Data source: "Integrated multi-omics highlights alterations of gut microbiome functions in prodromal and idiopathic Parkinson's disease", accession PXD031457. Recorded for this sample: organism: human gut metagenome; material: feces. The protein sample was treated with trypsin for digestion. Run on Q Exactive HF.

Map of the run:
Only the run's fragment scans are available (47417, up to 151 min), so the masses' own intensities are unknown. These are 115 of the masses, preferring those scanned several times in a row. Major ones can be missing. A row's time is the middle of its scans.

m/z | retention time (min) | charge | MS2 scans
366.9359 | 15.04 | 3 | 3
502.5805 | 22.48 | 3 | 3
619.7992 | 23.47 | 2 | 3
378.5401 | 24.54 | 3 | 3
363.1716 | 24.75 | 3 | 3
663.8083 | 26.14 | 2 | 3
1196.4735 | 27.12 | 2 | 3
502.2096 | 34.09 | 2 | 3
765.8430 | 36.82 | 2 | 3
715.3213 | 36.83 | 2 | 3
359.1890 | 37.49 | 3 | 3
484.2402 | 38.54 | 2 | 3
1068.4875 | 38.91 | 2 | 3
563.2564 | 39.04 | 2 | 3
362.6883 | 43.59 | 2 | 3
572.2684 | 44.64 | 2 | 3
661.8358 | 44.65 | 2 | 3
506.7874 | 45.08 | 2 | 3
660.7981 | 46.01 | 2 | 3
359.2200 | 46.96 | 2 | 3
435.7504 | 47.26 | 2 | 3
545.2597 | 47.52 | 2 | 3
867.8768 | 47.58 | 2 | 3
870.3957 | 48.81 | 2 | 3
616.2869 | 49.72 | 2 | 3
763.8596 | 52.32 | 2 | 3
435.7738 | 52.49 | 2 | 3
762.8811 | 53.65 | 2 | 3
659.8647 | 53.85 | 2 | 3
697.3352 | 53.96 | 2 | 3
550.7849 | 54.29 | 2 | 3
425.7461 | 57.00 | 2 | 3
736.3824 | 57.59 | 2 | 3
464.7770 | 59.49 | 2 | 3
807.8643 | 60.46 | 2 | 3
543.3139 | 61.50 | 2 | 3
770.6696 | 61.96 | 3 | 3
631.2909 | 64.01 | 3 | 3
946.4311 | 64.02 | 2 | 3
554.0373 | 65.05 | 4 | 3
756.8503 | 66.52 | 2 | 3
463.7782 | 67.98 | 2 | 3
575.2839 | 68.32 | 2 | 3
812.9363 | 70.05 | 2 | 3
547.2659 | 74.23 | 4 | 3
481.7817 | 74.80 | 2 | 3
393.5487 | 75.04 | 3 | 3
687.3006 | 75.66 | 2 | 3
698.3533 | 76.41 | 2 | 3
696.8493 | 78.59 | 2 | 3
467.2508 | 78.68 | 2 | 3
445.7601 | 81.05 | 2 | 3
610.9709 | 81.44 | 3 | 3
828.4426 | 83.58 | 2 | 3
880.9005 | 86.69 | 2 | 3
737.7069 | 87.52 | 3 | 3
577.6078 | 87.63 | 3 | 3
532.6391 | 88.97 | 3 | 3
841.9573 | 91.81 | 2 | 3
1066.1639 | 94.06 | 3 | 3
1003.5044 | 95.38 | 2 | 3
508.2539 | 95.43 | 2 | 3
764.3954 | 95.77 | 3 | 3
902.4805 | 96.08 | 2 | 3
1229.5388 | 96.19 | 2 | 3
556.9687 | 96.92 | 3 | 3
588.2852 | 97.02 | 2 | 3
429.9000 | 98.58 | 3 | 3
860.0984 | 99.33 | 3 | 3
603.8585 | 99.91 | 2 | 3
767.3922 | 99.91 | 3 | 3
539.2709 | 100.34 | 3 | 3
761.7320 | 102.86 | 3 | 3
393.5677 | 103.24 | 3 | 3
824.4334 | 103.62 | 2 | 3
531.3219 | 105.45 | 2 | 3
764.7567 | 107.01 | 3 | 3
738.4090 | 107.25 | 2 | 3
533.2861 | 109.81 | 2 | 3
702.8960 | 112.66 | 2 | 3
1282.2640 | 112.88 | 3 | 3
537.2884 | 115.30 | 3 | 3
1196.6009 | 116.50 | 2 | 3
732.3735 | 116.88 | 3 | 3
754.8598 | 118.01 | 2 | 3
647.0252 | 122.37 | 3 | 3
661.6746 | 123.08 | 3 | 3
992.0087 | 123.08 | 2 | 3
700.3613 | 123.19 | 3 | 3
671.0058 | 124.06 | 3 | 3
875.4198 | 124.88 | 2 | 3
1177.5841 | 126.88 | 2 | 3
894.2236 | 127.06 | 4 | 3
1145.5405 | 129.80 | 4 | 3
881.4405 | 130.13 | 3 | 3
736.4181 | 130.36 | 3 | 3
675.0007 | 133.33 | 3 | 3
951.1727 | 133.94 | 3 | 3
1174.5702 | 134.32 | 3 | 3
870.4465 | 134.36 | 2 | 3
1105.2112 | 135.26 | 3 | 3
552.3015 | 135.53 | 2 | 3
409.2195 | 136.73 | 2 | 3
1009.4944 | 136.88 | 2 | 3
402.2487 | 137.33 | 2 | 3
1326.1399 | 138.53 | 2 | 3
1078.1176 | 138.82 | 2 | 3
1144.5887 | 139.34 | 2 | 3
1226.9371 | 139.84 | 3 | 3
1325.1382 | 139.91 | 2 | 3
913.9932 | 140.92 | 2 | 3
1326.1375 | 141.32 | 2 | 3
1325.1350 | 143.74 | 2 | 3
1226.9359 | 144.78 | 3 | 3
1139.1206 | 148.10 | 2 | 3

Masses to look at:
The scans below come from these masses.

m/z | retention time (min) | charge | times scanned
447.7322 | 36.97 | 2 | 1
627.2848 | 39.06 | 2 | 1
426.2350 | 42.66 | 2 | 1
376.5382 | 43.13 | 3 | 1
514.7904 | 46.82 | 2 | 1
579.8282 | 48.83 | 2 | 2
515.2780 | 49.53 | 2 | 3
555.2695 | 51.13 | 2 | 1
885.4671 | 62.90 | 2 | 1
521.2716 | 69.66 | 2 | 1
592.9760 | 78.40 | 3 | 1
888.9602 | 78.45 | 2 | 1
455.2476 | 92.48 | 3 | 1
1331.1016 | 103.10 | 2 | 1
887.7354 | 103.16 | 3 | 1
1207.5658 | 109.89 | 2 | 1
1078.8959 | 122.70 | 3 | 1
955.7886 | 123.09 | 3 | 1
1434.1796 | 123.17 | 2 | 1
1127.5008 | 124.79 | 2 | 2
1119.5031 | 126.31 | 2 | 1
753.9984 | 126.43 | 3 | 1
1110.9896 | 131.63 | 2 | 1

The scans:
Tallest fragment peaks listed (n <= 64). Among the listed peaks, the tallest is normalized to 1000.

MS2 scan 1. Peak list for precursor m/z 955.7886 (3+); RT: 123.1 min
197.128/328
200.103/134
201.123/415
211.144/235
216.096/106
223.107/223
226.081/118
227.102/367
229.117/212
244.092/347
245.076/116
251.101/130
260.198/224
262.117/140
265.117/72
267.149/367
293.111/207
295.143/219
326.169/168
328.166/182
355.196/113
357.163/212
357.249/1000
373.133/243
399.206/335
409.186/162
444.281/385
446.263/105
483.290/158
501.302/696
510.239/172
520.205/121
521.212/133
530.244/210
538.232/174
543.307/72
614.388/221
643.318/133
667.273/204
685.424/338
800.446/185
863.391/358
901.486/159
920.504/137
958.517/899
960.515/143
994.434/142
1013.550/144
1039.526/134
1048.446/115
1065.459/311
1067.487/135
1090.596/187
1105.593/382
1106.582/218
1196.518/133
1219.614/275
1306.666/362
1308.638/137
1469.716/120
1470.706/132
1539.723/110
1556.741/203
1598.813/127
Peak labels:
197.13  internal PV
201.12  internal LS
211.14  internal PI
216.10  internal NE-CO
223.11  internal SY-CO
226.08  internal NE-H2O
227.10  internal EP
244.09  internal NE
251.10  internal SY
260.20  y2
262.12  internal FN
267.15  a2
295.14  b2
326.17  internal EPV
328.17  internal PVM
355.20  internal IGSP
357.25  y3
373.13  internal NEE
399.21  internal PVMA
409.19  b3
444.28  y4
483.29  y5-H2O
501.30  y5
520.21  internal FNEE
521.21  b4-NH3
530.24  internal PVMAM
538.23  b4
614.39  y6
667.27  b5
685.42  y7
800.45  y8
863.39  b7
901.49  y9
958.52  y10
994.43  b8
1048.45  b9-NH3
1065.46  b9
1105.59  y11
1196.52  b10
1219.61  y12
1306.67  y13
1469.72  y14
1539.72  y15-NH3
1556.74  y15
Matches:
- FFNEEPVMAMLSYSNFGTDAIGSPIK [99%]

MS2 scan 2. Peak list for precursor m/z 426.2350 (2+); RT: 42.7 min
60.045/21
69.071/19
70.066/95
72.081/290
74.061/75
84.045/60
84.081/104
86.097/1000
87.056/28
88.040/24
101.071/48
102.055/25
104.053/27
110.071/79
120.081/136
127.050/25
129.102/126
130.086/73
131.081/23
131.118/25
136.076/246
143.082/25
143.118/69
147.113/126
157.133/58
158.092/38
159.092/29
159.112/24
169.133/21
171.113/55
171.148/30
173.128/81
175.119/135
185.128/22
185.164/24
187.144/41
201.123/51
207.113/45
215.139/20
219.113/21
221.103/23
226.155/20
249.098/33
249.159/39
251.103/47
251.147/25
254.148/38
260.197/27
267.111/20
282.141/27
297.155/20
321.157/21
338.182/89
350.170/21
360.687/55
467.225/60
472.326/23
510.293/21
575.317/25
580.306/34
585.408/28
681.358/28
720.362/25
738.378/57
Peak labels:
74.06  Imm-T
84.05  Imm-E-H2O
86.10  Imm-L/I
102.06  Imm-E
136.08  Imm-Y
143.12  a2
158.09  y1-NH3
171.11  b2
175.12  y1
187.14  internal TL-CO
215.14  internal TL
254.15  b3-H2O
321.16  y2-NH3
338.18  y2
360.69  y6-H2O++
467.23  y3
580.31  y4
681.36  y5
720.36  y6-H2O
738.38  y6
Matches:
- LGTLEYR [98%]

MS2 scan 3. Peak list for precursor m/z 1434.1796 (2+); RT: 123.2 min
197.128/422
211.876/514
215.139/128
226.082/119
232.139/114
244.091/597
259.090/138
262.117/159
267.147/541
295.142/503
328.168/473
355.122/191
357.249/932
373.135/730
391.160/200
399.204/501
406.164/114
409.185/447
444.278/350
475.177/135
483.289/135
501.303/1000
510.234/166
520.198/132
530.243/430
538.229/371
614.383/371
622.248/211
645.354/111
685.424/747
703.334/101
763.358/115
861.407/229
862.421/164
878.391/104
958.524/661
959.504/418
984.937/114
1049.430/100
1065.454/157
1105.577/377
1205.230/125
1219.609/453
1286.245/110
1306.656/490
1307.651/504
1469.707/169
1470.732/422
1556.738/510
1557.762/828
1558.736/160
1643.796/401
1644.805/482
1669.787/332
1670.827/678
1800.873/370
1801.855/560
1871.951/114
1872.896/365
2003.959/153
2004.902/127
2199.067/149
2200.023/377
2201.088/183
Peak labels:
197.13  internal PV
226.08  internal NE-H2O
244.09  internal NE
259.09  internal EE
262.12  internal FN
267.15  a2
295.14  b2
328.17  internal PVM
355.12  internal NEE-H2O
357.25  y3
373.14  internal NEE
391.16  internal FNE
399.20  internal PVMA
409.19  b3
444.28  y4
483.29  y5-H2O
501.30  y5
510.23  a4
520.20  internal FNEE
530.24  internal PVMAM
538.23  b4
614.38  y6
685.42  y7
958.52  y10
1065.45  b9
1105.58  y11
1219.61  y12
1306.66  y13
1307.65  y13 13C
1469.71  y14
1556.74  y15
1800.87  y17
1871.95  y18
2199.07  y21
Matches:
- FFNEEPVMAMLSYSNFGTDAIGSPIK as its M+2 isotope [99%]

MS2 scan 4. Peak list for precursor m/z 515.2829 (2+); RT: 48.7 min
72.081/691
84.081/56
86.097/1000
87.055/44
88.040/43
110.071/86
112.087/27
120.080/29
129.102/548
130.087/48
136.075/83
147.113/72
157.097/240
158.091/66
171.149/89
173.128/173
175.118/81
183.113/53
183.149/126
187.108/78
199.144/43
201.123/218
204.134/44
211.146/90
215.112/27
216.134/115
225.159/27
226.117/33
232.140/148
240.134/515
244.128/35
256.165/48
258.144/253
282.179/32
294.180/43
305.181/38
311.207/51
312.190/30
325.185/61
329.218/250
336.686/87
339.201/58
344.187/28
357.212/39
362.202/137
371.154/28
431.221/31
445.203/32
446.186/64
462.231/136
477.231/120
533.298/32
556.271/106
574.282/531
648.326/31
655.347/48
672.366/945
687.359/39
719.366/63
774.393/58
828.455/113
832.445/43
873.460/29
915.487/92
Peak labels:
72.08  Imm-V
84.08  Imm-K-NH3
86.10  Imm-L/I
129.10  a2
130.09  y1-NH3
147.11  y1
157.10  b2
171.15  internal VV-CO
173.13  internal SL-CO
183.11  internal SL-H2O
183.15  internal LP-CO
187.11  y2-NH3
199.14  internal VV
201.12  internal SL
204.13  y2
211.15  internal LP
256.17  b3
305.18  y3
325.19  b4-H2O
344.19  y7++
362.20  y4
371.15  internal PN[Deamidated]GT
477.23  y5
556.27  y6-H2O
574.28  y6
687.36  y7
774.39  y8
873.46  y9
Matches:
- GVVSLPN[Deamidated]GTGK [99%]

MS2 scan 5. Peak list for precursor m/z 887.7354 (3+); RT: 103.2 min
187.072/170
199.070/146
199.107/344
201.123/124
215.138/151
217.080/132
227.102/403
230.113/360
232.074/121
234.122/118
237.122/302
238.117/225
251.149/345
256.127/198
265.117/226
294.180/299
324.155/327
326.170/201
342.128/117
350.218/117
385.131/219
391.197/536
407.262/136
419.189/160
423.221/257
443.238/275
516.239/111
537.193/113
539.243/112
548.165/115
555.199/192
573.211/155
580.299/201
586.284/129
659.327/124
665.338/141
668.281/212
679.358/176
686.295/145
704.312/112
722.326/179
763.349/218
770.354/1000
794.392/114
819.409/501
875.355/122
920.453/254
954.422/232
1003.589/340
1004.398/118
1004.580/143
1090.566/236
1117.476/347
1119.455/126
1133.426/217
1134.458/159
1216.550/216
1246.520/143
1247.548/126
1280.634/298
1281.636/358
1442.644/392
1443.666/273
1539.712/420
Peak labels:
199.07  b2-H2O
217.08  b2
238.12  internal PTG-H2O
256.13  internal PTG
294.18  y2
324.16  internal PPE
326.17  internal PEV
385.13  b4-H2O
407.26  y3
419.19  internal PTGY
423.22  internal PPEV
548.17  internal C[Carbamidomethyl]EEE
573.21  b6-H2O
586.28  internal PPEVY
665.34  y5
686.30  b7-H2O
704.31  b7
770.35  y12++
794.39  y6
954.42  y7
1117.48  y8
1216.55  y9
1442.64  y11
1539.71  y12
Matches:
- ESEGSTIPTGYPPEVYC[Carbamidomethyl]EEELFK [99%]

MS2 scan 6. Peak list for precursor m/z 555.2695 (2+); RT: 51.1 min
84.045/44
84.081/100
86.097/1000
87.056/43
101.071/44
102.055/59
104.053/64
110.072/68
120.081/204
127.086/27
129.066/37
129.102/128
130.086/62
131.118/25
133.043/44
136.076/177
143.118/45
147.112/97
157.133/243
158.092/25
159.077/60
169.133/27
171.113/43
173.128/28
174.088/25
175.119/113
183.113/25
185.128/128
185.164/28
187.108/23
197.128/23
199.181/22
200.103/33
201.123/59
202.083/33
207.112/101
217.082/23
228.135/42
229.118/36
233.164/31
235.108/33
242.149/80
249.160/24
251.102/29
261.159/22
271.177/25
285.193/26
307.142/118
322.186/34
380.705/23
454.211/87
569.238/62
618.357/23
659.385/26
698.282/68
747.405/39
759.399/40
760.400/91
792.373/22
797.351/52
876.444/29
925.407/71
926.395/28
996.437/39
Peak labels:
84.05  Imm-E-H2O
84.08  Imm-K-NH3
86.10  Imm-L/I
101.07  internal AG-CO
102.06  Imm-E
120.08  Imm-F
129.07  internal AG
129.10  y1-H2O
130.09  y1-NH3
133.04  Imm-C(cam)
143.12  internal AV-CO
147.11  y1
157.13  a2
171.11  internal AV
185.13  b2
200.10  internal AGA
201.12  internal VE-CO
228.14  internal GAV
229.12  internal VE
242.15  b3
307.14  y2
454.21  y3
569.24  y4
698.28  y5
797.35  y6
925.41  y8
996.44  y9
Matches:
- IAGAVEDFC[Carbamidomethyl]K [99%]

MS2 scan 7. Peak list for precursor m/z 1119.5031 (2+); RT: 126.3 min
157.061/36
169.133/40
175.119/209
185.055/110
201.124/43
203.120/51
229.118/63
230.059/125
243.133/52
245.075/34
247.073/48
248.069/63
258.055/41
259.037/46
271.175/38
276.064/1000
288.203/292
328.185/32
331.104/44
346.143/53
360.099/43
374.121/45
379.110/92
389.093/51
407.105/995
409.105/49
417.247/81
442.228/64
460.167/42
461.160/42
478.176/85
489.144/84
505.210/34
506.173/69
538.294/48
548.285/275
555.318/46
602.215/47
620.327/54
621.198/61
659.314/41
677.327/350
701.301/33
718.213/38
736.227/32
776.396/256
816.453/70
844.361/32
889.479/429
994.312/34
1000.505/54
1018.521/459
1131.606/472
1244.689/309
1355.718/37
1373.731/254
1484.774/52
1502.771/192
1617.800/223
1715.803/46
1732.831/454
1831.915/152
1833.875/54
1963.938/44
Peak labels:
175.12  y1
201.12  internal VE-CO
229.12  internal VE
243.13  internal EL
245.08  internal DE
247.07  internal DM
248.07  a2
258.06  b2-H2O
271.18  y2-NH3
276.06  b2
288.20  y2
346.14  internal DMV
374.12  internal DEE
379.11  a3
389.09  b3-H2O
407.11  b3
417.25  y3
478.18  a4
489.14  internal DDEE
506.17  b4
548.29  y4
621.20  b5
659.31  y5-H2O
677.33  y5
718.21  b6-H2O
736.23  b6
776.40  y6
889.48  y7
994.31  b8
1000.51  y8-H2O
1018.52  y8
1131.61  y9
1244.69  y10
1355.72  y11-H2O
1373.73  y11
1484.77  y12-H2O
1502.77  y12
1617.80  y13
1715.80  y14-NH3
1732.83  y14
Matches:
- C[Carbamidomethyl]DMVDDEELLELVEMEIR [99%]

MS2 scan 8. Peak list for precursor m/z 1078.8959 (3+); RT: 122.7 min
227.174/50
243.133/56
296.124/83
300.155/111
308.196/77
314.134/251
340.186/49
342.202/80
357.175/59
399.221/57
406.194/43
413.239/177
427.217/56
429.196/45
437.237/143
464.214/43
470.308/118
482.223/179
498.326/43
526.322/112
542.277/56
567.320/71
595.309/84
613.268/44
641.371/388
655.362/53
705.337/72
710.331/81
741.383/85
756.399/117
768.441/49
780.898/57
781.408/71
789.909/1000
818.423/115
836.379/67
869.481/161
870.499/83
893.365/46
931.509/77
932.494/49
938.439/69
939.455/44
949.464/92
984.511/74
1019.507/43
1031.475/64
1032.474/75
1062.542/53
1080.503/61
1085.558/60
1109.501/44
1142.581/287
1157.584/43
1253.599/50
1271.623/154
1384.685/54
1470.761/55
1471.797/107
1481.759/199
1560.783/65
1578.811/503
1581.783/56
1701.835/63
Peak labels:
227.17  b2
243.13  internal LE
296.12  internal PTD-H2O
300.16  internal LDA
308.20  internal IPP
314.13  internal PTD
340.19  internal PIE
342.20  b3
406.19  internal LEY
413.24  b4
427.22  internal PTDI
437.24  internal PPIE
470.31  y4
482.22  internal PAPTD
498.33  a5
526.32  b5
567.32  y5-NH3
595.31  internal PAPTDI
641.37  y6
741.38  y14++
756.40  y7
768.44  b7
780.90  y15-H2O++
789.91  y15++
869.48  y8
931.51  b8
984.51  y9
1062.54  b9
1085.56  y10
1142.58  y11
1253.60  y12-H2O
1271.62  y12
1481.76  y14
1578.81  y15
Matches:
- LLDAILEYMPAPTDIPPIEGTDLDGNPVVR [99%]

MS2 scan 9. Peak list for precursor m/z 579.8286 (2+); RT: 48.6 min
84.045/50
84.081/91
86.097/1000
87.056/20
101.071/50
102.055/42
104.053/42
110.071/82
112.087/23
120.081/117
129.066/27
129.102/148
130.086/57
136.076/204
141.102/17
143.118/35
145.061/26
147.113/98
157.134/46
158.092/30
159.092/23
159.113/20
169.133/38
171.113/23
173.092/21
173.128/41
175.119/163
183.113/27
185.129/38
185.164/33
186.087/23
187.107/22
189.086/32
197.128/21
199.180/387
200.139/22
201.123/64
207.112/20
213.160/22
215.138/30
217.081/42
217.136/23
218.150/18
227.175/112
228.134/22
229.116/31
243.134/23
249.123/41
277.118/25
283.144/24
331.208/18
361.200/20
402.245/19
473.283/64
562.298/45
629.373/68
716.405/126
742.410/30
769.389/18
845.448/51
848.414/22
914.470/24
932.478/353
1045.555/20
Peak labels:
84.05  Imm-E-H2O
86.10  Imm-L/I
101.07  internal AG-CO
102.06  Imm-E
112.09  Imm-R-NH3
129.07  internal AG
143.12  internal VA-CO
145.06  internal SG
158.09  y1-NH3
171.11  internal VA
173.13  internal LS-CO
175.12  y1
183.11  internal LS-H2O
189.09  internal SE-CO
199.18  a2
201.12  internal LS
217.08  internal SE
227.18  b2
228.13  internal GVA
331.21  y3
402.25  y4
473.28  y5
629.37  y7
716.41  y8
845.45  y9
914.47  y10-H2O
932.48  y10
1045.56  y11
Matches:
- ILSESGVAAGVR [99%]

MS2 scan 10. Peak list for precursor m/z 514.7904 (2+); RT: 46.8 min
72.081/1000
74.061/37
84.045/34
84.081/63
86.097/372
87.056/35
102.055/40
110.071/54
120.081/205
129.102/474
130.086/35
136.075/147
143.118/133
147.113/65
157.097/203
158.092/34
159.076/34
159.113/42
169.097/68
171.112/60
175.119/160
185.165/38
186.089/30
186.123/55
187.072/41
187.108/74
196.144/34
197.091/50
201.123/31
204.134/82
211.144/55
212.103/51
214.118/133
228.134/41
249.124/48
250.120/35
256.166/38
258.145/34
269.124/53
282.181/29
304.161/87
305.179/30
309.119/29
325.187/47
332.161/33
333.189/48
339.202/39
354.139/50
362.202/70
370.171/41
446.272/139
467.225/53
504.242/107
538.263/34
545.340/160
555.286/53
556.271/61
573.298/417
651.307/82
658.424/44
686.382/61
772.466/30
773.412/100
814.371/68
Compared with scan 4, the neutral mass is about 0.99 Da lighter. Recurring here: that scan's b2, b3, y1, y2, y3 and y4. Shifted by that mass: scan 4's y6 to 573.30, y7 to 686.38, y8 to 773.41.
Peak labels:
72.08  Imm-V
74.06  Imm-T
84.08  Imm-K-NH3
86.10  Imm-L/I
87.06  Imm-N
129.10  a2
130.09  y1-NH3
147.11  y1
157.10  b2
159.08  internal GT
186.12  y2-H2O
187.11  y2-NH3
201.12  internal SL
204.13  y2
211.14  internal LP
212.10  internal PN
256.17  b3
269.12  internal PNG
305.18  y3
325.19  b4-H2O
362.20  y4
370.17  internal PNGT
555.29  y6-H2O
556.27  y6-NH3
573.30  y6
686.38  y7
773.41  y8
Matches:
- GVVSLPNGTGK [99%]

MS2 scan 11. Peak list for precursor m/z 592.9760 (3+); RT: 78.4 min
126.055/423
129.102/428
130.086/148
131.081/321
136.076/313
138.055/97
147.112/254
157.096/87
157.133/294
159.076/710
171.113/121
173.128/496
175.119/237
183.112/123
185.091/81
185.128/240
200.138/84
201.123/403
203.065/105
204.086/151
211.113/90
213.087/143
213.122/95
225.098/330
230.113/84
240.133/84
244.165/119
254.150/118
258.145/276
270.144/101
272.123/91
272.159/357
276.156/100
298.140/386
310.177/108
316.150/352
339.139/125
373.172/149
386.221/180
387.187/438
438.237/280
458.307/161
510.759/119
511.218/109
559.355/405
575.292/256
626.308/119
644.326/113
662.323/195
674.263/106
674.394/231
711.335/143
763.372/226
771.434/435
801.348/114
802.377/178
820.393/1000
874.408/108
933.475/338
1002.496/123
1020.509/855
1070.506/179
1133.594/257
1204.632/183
Peak labels:
129.10  y1-H2O
130.09  y1-NH3
131.08  a2
136.08  Imm-Y
147.11  y1
157.10  internal GV
157.13  internal LA-CO
159.08  b2
171.11  internal IG
173.13  internal SL-CO
183.11  internal SL-H2O
185.13  internal LA
201.12  internal SL
203.07  internal DS
225.10  internal SH
240.13  b3-H2O
254.15  internal SLA-H2O
258.15  b3
272.12  internal GVD
272.16  internal SLA
298.14  internal DSL-H2O
310.18  y2
316.15  internal DSL
373.17  b4
387.19  internal DSLA
438.24  y4
510.76  y10++
575.29  y5
626.31  b7-H2O
644.33  b7
662.32  y6
763.37  y7
802.38  y8-H2O
820.39  y8
933.48  y9
1002.50  y10-H2O
1020.51  y10
1133.59  y11
1204.63  y12
Matches:
- TGVDSLAISIGTSHGAYK [99%]

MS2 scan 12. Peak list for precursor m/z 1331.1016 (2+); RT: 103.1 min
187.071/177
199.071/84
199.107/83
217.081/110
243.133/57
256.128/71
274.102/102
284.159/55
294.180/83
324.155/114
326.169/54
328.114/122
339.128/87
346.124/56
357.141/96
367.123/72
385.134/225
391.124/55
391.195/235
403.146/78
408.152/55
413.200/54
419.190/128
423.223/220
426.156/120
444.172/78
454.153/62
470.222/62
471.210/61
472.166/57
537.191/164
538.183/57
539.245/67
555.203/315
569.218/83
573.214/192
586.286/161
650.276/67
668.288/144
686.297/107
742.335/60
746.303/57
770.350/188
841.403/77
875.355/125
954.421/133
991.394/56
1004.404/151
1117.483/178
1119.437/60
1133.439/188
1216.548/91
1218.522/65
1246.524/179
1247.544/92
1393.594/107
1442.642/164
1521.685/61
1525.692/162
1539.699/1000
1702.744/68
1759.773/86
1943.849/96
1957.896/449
The same neutral mass as scan 5, in a different charge state and at about the same time. Shared peaks include scan 5's b2, y2, y7, y8, y9, y11, y12 and y12++.
Peak labels:
187.07  internal EG
199.07  b2-H2O
199.11  internal PT
217.08  b2
243.13  internal EL
256.13  internal PTG
274.10  internal SEG
294.18  y2
324.16  internal PPE
326.17  internal PEV
328.11  b3-H2O
346.12  b3
385.13  b4-H2O
403.15  b4
419.19  internal PTGY
423.22  internal PPEV
472.17  b5-H2O
573.21  b6-H2O
586.29  internal PPEVY
686.30  b7-H2O
770.35  y12++
954.42  y7
1117.48  y8
1216.55  y9
1442.64  y11
1521.69  y12-H2O
1539.70  y12
1702.74  y13
1759.77  y14
1957.90  y16
Matches:
- ESEGSTIPTGYPPEVYC[Carbamidomethyl]EEELFK [98%]

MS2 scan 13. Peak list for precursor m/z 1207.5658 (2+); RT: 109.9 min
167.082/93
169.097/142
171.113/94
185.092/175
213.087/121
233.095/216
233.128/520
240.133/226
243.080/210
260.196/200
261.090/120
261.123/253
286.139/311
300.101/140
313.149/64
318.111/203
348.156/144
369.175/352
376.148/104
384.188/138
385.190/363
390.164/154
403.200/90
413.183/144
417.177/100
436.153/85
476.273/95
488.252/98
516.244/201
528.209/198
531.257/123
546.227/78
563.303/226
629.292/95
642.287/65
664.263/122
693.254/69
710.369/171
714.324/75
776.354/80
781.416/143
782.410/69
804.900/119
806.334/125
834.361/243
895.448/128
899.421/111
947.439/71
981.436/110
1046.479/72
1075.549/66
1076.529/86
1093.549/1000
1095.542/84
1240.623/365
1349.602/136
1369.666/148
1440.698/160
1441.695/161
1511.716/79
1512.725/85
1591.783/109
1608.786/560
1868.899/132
Peak labels:
169.10  internal PA
171.11  internal GI
185.09  internal DP-CO
213.09  internal DP
233.10  a2
233.13  internal PY-CO
240.13  internal PAA
243.08  b2-H2O
260.20  y2
261.09  b2
261.12  internal PY
286.14  internal GID
300.10  b3-H2O
313.15  internal PTN
318.11  b3
348.16  internal AEF
369.18  internal PAAE
376.15  internal DPY
384.19  internal PTNA
403.20  internal YPAA
413.18  b4-H2O
417.18  internal MGID
476.27  y4
516.24  internal PAAEF
528.21  b5-H2O
531.26  internal PTNAF
546.23  b5
563.30  y5
629.29  internal PYPAAE
710.37  y6
781.42  y7
804.90  y15++
806.33  b7
895.45  y8
1075.55  y10-H2O
1076.53  y10-NH3
1093.55  y10
1240.62  y11
1369.67  y12
1440.70  y13
1441.70  y13 13C
1511.72  y14
1512.73  y14 13C
1591.78  y15-NH3
1608.79  y15
1868.90  y17
Matches:
- EMGIDPYPAAEFPTNAFSTDIK [99%]

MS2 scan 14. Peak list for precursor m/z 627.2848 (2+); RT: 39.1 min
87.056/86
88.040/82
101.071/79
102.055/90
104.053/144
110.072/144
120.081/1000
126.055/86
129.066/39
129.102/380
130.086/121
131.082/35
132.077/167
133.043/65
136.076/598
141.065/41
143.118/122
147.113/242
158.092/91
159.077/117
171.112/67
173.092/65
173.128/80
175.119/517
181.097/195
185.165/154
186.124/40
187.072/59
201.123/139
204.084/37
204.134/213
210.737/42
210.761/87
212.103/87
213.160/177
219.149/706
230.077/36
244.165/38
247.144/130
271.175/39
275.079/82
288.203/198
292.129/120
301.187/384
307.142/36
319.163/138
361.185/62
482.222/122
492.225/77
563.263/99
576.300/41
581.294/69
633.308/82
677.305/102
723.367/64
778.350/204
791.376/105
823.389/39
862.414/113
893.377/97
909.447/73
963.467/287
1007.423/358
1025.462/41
Peak labels:
87.06  Imm-N
88.04  Imm-D
104.05  Imm-M
120.08  Imm-F
158.09  y1-NH3
175.12  y1
219.15  a2
247.14  b2
361.19  b3
492.23  y4
563.26  y5
677.31  y6
778.35  y7
893.38  b8
1007.42  y9
Matches:
- FVNDTNAMADR [99%]

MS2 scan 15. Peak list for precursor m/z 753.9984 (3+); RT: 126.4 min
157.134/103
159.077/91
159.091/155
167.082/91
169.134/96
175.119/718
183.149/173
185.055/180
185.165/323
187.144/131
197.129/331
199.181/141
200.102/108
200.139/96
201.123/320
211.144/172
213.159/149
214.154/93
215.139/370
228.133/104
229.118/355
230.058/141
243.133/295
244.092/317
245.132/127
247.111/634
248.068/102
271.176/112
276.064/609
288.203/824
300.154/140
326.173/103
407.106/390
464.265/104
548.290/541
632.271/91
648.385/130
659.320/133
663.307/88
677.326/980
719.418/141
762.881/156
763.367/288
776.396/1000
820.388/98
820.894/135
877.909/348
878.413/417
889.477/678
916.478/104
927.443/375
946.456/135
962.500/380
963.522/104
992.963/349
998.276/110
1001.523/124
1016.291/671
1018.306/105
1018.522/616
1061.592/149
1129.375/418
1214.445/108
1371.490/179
Against scan 7, the neutral mass is about 21.98 Da heavier. The peaks in common include scan 7's b3, y1, y2, y4, y5, y6, y7 and y8. Shifted by that mass: scan 7's b8 to 1016.29.
Peak labels:
175.12  y1
185.17  internal LV-CO
201.12  internal VE-CO
213.16  internal LV
215.14  internal EL-CO
229.12  internal VE
243.13  internal EL
248.07  a2
271.18  y2-NH3
276.06  b2
288.20  y2
407.11  b3
548.29  y4
659.32  y5-H2O
677.33  y5
762.88  y12++
776.40  y6
820.39  y13++
820.89  y13++ 13C
877.91  y14++
878.41  y14++ 13C
889.48  y7
927.44  y15++
992.96  y16++
998.28  b8-H2O
1016.29  b8
1018.52  y8
1129.38  b9
1371.49  b11
Matches:
- C[Carbamidomethyl]DMVDDEELLELVEMEIR with a sodium ion in place of a proton (+21.982 Da) (unlocalised) [90%]

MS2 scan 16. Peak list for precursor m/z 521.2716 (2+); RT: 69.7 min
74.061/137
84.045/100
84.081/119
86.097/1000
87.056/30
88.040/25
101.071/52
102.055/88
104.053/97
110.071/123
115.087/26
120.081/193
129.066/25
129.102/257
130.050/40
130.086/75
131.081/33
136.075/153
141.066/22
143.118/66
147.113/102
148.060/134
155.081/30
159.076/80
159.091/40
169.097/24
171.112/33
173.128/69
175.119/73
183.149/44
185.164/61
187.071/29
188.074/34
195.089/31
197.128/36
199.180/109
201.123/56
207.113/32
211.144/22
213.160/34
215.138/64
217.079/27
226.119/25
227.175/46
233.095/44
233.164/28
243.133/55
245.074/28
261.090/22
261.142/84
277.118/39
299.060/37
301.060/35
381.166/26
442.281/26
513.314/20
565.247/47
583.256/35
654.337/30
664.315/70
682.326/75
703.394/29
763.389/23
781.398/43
Peak labels:
74.06  Imm-T
84.05  Imm-E-H2O
86.10  Imm-L/I
102.06  Imm-E
110.07  Imm-H
130.05  y1-H2O
148.06  y1
159.09  Imm-W
195.09  b2
243.13  y2-H2O
261.14  y2
381.17  b3
565.25  b5-H2O
583.26  b5
654.34  a6
664.32  b6-H2O
682.33  b6
763.39  b7-H2O
781.40  b7
Matches:
- HGWTTVVIE [99%]

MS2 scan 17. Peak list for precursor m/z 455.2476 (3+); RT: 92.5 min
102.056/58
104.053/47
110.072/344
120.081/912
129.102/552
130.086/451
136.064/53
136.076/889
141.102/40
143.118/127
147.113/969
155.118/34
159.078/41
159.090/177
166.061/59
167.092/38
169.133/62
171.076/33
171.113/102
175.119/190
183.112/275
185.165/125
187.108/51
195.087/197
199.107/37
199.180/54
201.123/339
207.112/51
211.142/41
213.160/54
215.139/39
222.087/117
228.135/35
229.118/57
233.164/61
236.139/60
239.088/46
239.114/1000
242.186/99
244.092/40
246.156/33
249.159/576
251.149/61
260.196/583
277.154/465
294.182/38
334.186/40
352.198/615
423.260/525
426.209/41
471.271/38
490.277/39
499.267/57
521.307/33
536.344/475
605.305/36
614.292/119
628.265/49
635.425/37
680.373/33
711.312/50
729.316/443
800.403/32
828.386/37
Peak labels:
110.07  Imm-H
120.08  Imm-F
129.10  y1-H2O
130.09  y1-NH3
136.08  Imm-Y
147.11  y1
185.17  internal VI-CO
213.16  internal VI
239.11  b2
242.19  y2-H2O
249.16  internal IY-CO
251.15  internal HL
260.20  y2
277.15  internal IY
334.19  b3-H2O
352.20  b3
423.26  y3
471.27  a4
499.27  b4
536.34  y4
614.29  b5
711.31  b6-H2O
729.32  b6
828.39  b7
Matches:
- THLFDDVIYLK [99%]

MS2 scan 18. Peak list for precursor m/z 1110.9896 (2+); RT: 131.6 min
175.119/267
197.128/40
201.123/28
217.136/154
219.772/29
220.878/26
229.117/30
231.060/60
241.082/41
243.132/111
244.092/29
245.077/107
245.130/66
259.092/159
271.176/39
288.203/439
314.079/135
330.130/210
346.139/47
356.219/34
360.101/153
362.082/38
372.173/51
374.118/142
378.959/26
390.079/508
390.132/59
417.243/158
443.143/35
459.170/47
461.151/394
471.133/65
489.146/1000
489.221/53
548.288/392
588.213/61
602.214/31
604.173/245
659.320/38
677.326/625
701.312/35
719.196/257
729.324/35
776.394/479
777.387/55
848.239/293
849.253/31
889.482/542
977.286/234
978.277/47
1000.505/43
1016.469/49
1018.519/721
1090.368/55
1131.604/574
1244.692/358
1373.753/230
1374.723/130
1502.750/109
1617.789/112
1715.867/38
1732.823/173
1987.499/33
Compared with scan 7, this peptide measures about 17.03 Da lighter. Recurring here: that scan's y7, y8, y9, y10, y11, y12, y13 and y14. Shifted by that mass: that scan's b3 to 390.08, b4 to 489.15, b5 to 604.17, b6 to 719.20, b8 to 977.29.
Peak labels:
175.12  y1
201.12  internal VE-CO
229.12  internal VE
231.06  internal DD
241.08  internal EE-H2O
243.13  internal EL
245.08  internal DE
259.09  internal EE
271.18  y2-NH3
288.20  y2
330.13  internal VDD
346.14  internal DMV
356.22  internal ELL
360.10  internal DDE
362.08  a3
372.17  internal EEL
374.12  internal DEE
390.08  b3
390.13  internal EME
417.24  y3
459.17  internal VDDE
461.15  a4
471.13  b4-H2O
489.15  b4
548.29  y4
604.17  b5
659.32  y5-H2O
677.33  y5
719.20  b6
776.39  y6
848.24  b7
889.48  y7
977.29  b8
1000.51  y8-H2O
1018.52  y8
1090.37  b9
1131.60  y9
1244.69  y10
1373.75  y11
1502.75  y12
1617.79  y13
1732.82  y14
Matches:
- C[Pyro-carbamidomethyl]DMVDDEELLELVEMEIR [70%]

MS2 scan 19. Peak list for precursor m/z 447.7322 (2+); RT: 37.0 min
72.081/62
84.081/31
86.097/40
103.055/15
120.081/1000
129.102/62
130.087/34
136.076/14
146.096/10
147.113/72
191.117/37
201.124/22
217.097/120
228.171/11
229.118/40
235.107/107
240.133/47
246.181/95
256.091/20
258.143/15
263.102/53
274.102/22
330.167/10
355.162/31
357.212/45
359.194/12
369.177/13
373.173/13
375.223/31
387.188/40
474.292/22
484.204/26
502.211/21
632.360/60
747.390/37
Peak labels:
72.08  Imm-V
84.08  Imm-K-NH3
120.08  Imm-F
129.10  y1-H2O
130.09  y1-NH3
147.11  y1
201.12  internal TV
228.17  y2-H2O
229.12  internal VE
235.11  a2
240.13  internal GTV-H2O
246.18  y2
256.09  internal DGT-H2O
258.14  internal GTV
263.10  b2
274.10  internal DGT
330.17  internal TVE
357.21  y3-H2O
373.17  internal DGTV
375.22  y3
387.19  internal GTVE
474.29  y4
632.36  y6
747.39  y7
Matches:
- FDGTVEVK [99%]

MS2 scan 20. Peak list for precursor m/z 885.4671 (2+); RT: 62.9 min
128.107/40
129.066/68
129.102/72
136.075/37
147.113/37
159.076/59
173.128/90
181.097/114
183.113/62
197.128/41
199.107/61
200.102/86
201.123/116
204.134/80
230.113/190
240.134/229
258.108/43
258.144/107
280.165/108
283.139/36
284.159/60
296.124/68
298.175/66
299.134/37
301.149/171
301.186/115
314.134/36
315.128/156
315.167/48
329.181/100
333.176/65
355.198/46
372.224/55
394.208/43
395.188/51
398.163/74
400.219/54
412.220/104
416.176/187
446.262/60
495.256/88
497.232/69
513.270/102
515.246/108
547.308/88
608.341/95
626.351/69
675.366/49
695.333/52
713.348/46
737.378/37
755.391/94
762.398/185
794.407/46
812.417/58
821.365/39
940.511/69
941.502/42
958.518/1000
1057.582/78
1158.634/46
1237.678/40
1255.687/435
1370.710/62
Peak labels:
129.07  internal GA
129.10  y1-H2O
147.11  y1
159.08  internal TG
173.13  a2
181.10  internal PT-H2O
183.11  b2-H2O
197.13  internal VP
199.11  internal PT
200.10  internal GAA
201.12  b2
204.13  y2
230.11  internal QT
240.13  b3-H2O
258.11  internal AAD
258.14  b3
280.17  internal PTV-H2O
284.16  internal PVS
296.12  internal DPT-H2O
298.18  internal PTV
301.15  internal TGAA
301.19  a4
314.13  internal DPT
315.13  internal GAAD
315.17  y3-H2O
329.18  b4
333.18  y3
372.22  a5
400.22  b5
412.22  internal PVSQ
446.26  y4
497.23  b6-H2O
513.27  internal PVSQT
515.25  b6
547.31  y5
626.35  internal PVSQTI
675.37  y6
695.33  b8-H2O
713.35  b8
762.40  y7
794.41  b9-H2O
812.42  b9
940.51  y9-H2O
958.52  y9
1057.58  y10
1158.63  y11
1237.68  y12-H2O
1255.69  y12
1370.71  y13
Matches:
- VTGAADPTVPVSQTIEGK [99%]

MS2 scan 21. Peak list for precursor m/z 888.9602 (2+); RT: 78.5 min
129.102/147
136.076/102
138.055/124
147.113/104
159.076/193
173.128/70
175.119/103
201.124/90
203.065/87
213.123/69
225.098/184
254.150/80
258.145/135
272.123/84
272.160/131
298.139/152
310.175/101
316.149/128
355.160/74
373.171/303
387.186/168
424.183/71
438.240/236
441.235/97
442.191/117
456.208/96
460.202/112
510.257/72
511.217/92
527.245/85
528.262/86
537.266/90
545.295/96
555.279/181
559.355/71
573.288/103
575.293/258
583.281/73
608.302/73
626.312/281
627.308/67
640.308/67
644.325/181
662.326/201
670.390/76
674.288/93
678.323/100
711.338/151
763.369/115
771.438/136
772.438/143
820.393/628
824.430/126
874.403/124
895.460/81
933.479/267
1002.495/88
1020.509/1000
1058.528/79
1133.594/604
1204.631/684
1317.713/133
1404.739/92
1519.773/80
The same neutral mass as scan 11, in a different charge state and at about the same time. Shared peaks include that scan's y5, y6, y7, y8, y9, y10, y11 and y12.
Peak labels:
129.10  y1-H2O
136.08  Imm-Y
147.11  y1
159.08  b2
173.13  internal SL-CO
201.12  internal SL
203.07  internal DS
225.10  internal SH
254.15  internal SLA-H2O
258.15  b3
272.12  internal GVD
272.16  internal SLA
298.14  internal DSL-H2O
310.18  y2
316.15  internal DSL
355.16  b4-H2O
373.17  b4
387.19  internal DSLA
442.19  b5-H2O
460.20  b5
545.30  a6
555.28  b6-H2O
573.29  b6
575.29  y5
626.31  b7-H2O
644.33  b7
662.33  y6
763.37  y7
820.39  y8
933.48  y9
1002.50  y10-H2O
1020.51  y10
1133.59  y11
1204.63  y12
1317.71  y13
1404.74  y14
1519.77  y15
Matches:
- TGVDSLAISIGTSHGAYK [99%]

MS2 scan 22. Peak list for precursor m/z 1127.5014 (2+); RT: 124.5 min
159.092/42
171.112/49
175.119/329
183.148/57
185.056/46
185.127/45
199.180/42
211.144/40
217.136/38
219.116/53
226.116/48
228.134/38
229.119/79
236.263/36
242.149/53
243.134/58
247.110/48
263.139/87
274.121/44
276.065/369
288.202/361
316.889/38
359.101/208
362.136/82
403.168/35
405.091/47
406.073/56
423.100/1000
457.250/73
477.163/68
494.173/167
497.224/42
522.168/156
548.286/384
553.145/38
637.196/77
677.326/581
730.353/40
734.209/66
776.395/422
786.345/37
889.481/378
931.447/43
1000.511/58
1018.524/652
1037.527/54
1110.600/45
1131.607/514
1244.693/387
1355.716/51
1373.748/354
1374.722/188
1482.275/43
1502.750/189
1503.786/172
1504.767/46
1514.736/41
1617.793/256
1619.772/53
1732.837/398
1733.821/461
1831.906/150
Compared with scan 7, the neutral mass is about 16.00 Da heavier. The peaks in common include scan 7's y5, y6, y7, y8, y9, y10, y13 and y14. Shifted by that mass: scan 7's b3 to 423.10, b4 to 522.17, b5 to 637.20.
Peak labels:
175.12  y1
219.12  internal M[Oxidation]V-CO
229.12  internal VE
243.13  internal EL
247.11  internal M[Oxidation]V
276.07  b2
288.20  y2
359.10  b3-CH4SO
362.14  internal DM[Oxidation]V
405.09  b3-H2O
423.10  b3
477.16  internal DM[Oxidation]VD
494.17  a4
522.17  b4
548.29  y4
637.20  b5
677.33  y5
734.21  b6-H2O
776.40  y6
889.48  y7
1000.51  y8-H2O
1018.52  y8
1131.61  y9
1244.69  y10
1355.72  y11-H2O
1617.79  y13
1732.84  y14
1831.91  y15
Matches:
- C[Carbamidomethyl]DM[Oxidation]VDDEELLELVEMEIR [99%]

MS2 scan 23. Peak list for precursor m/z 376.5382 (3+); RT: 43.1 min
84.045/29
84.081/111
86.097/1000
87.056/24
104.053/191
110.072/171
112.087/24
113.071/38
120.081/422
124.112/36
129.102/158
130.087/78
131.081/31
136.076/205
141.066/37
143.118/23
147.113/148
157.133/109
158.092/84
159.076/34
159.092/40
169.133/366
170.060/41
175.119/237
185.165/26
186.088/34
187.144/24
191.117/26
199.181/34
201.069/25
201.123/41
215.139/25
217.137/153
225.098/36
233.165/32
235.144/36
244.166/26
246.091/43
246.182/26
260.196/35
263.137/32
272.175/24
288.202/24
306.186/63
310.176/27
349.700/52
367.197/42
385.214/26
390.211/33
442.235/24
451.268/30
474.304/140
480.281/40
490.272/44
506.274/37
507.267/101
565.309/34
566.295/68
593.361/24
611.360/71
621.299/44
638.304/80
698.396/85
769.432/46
Peak labels:
86.10  Imm-L/I
87.06  Imm-N
104.05  Imm-M
110.07  Imm-H
112.09  Imm-R-NH3
131.08  internal AS-CO
141.07  internal AS-H2O
158.09  y1-NH3
159.08  internal AS
175.12  y1
186.09  internal NA
201.12  internal SL
217.14  a2
225.10  internal SH
246.09  internal MN
288.20  y2
306.19  y5++
349.70  y6++
385.21  y7++
442.24  y8++
474.30  y4
611.36  y5
698.40  y6
769.43  y7
Matches:
- LMNASHVSLR [99%]

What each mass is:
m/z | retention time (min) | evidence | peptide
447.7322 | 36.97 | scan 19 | FDGTVEVK
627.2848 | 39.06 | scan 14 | FVNDTNAMADR
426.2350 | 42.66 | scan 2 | LGTLEYR
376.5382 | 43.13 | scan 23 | LMNASHVSLR
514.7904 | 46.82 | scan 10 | GVVSLPNGTGK
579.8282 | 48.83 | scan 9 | ILSESGVAAGVR
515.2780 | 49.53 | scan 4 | GVVSLPN[Deamidated]GTGK
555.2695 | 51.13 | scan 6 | IAGAVEDFC[Carbamidomethyl]K
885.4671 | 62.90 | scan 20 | VTGAADPTVPVSQTIEGK
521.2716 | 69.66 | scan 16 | HGWTTVVIE
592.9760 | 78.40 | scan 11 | TGVDSLAISIGTSHGAYK
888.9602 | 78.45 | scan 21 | TGVDSLAISIGTSHGAYK
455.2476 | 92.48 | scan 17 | THLFDDVIYLK
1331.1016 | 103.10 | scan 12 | ESEGSTIPTGYPPEVYC[Carbamidomethyl]EEELFK
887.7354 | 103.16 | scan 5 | ESEGSTIPTGYPPEVYC[Carbamidomethyl]EEELFK
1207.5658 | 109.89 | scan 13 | EMGIDPYPAAEFPTNAFSTDIK
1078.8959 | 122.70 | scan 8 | LLDAILEYMPAPTDIPPIEGTDLDGNPVVR
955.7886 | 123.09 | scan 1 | FFNEEPVMAMLSYSNFGTDAIGSPIK
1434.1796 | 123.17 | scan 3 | FFNEEPVMAMLSYSNFGTDAIGSPIK as its M+2 isotope
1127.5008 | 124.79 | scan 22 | C[Carbamidomethyl]DM[Oxidation]VDDEELLELVEMEIR
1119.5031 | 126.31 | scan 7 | C[Carbamidomethyl]DMVDDEELLELVEMEIR
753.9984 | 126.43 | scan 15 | C[Carbamidomethyl]DMVDDEELLELVEMEIR, carrying a sodium ion in place of a proton (+21.982 Da) at an undetermined site
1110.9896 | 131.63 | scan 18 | C[Pyro-carbamidomethyl]DMVDDEELLELVEMEIR (uncertain)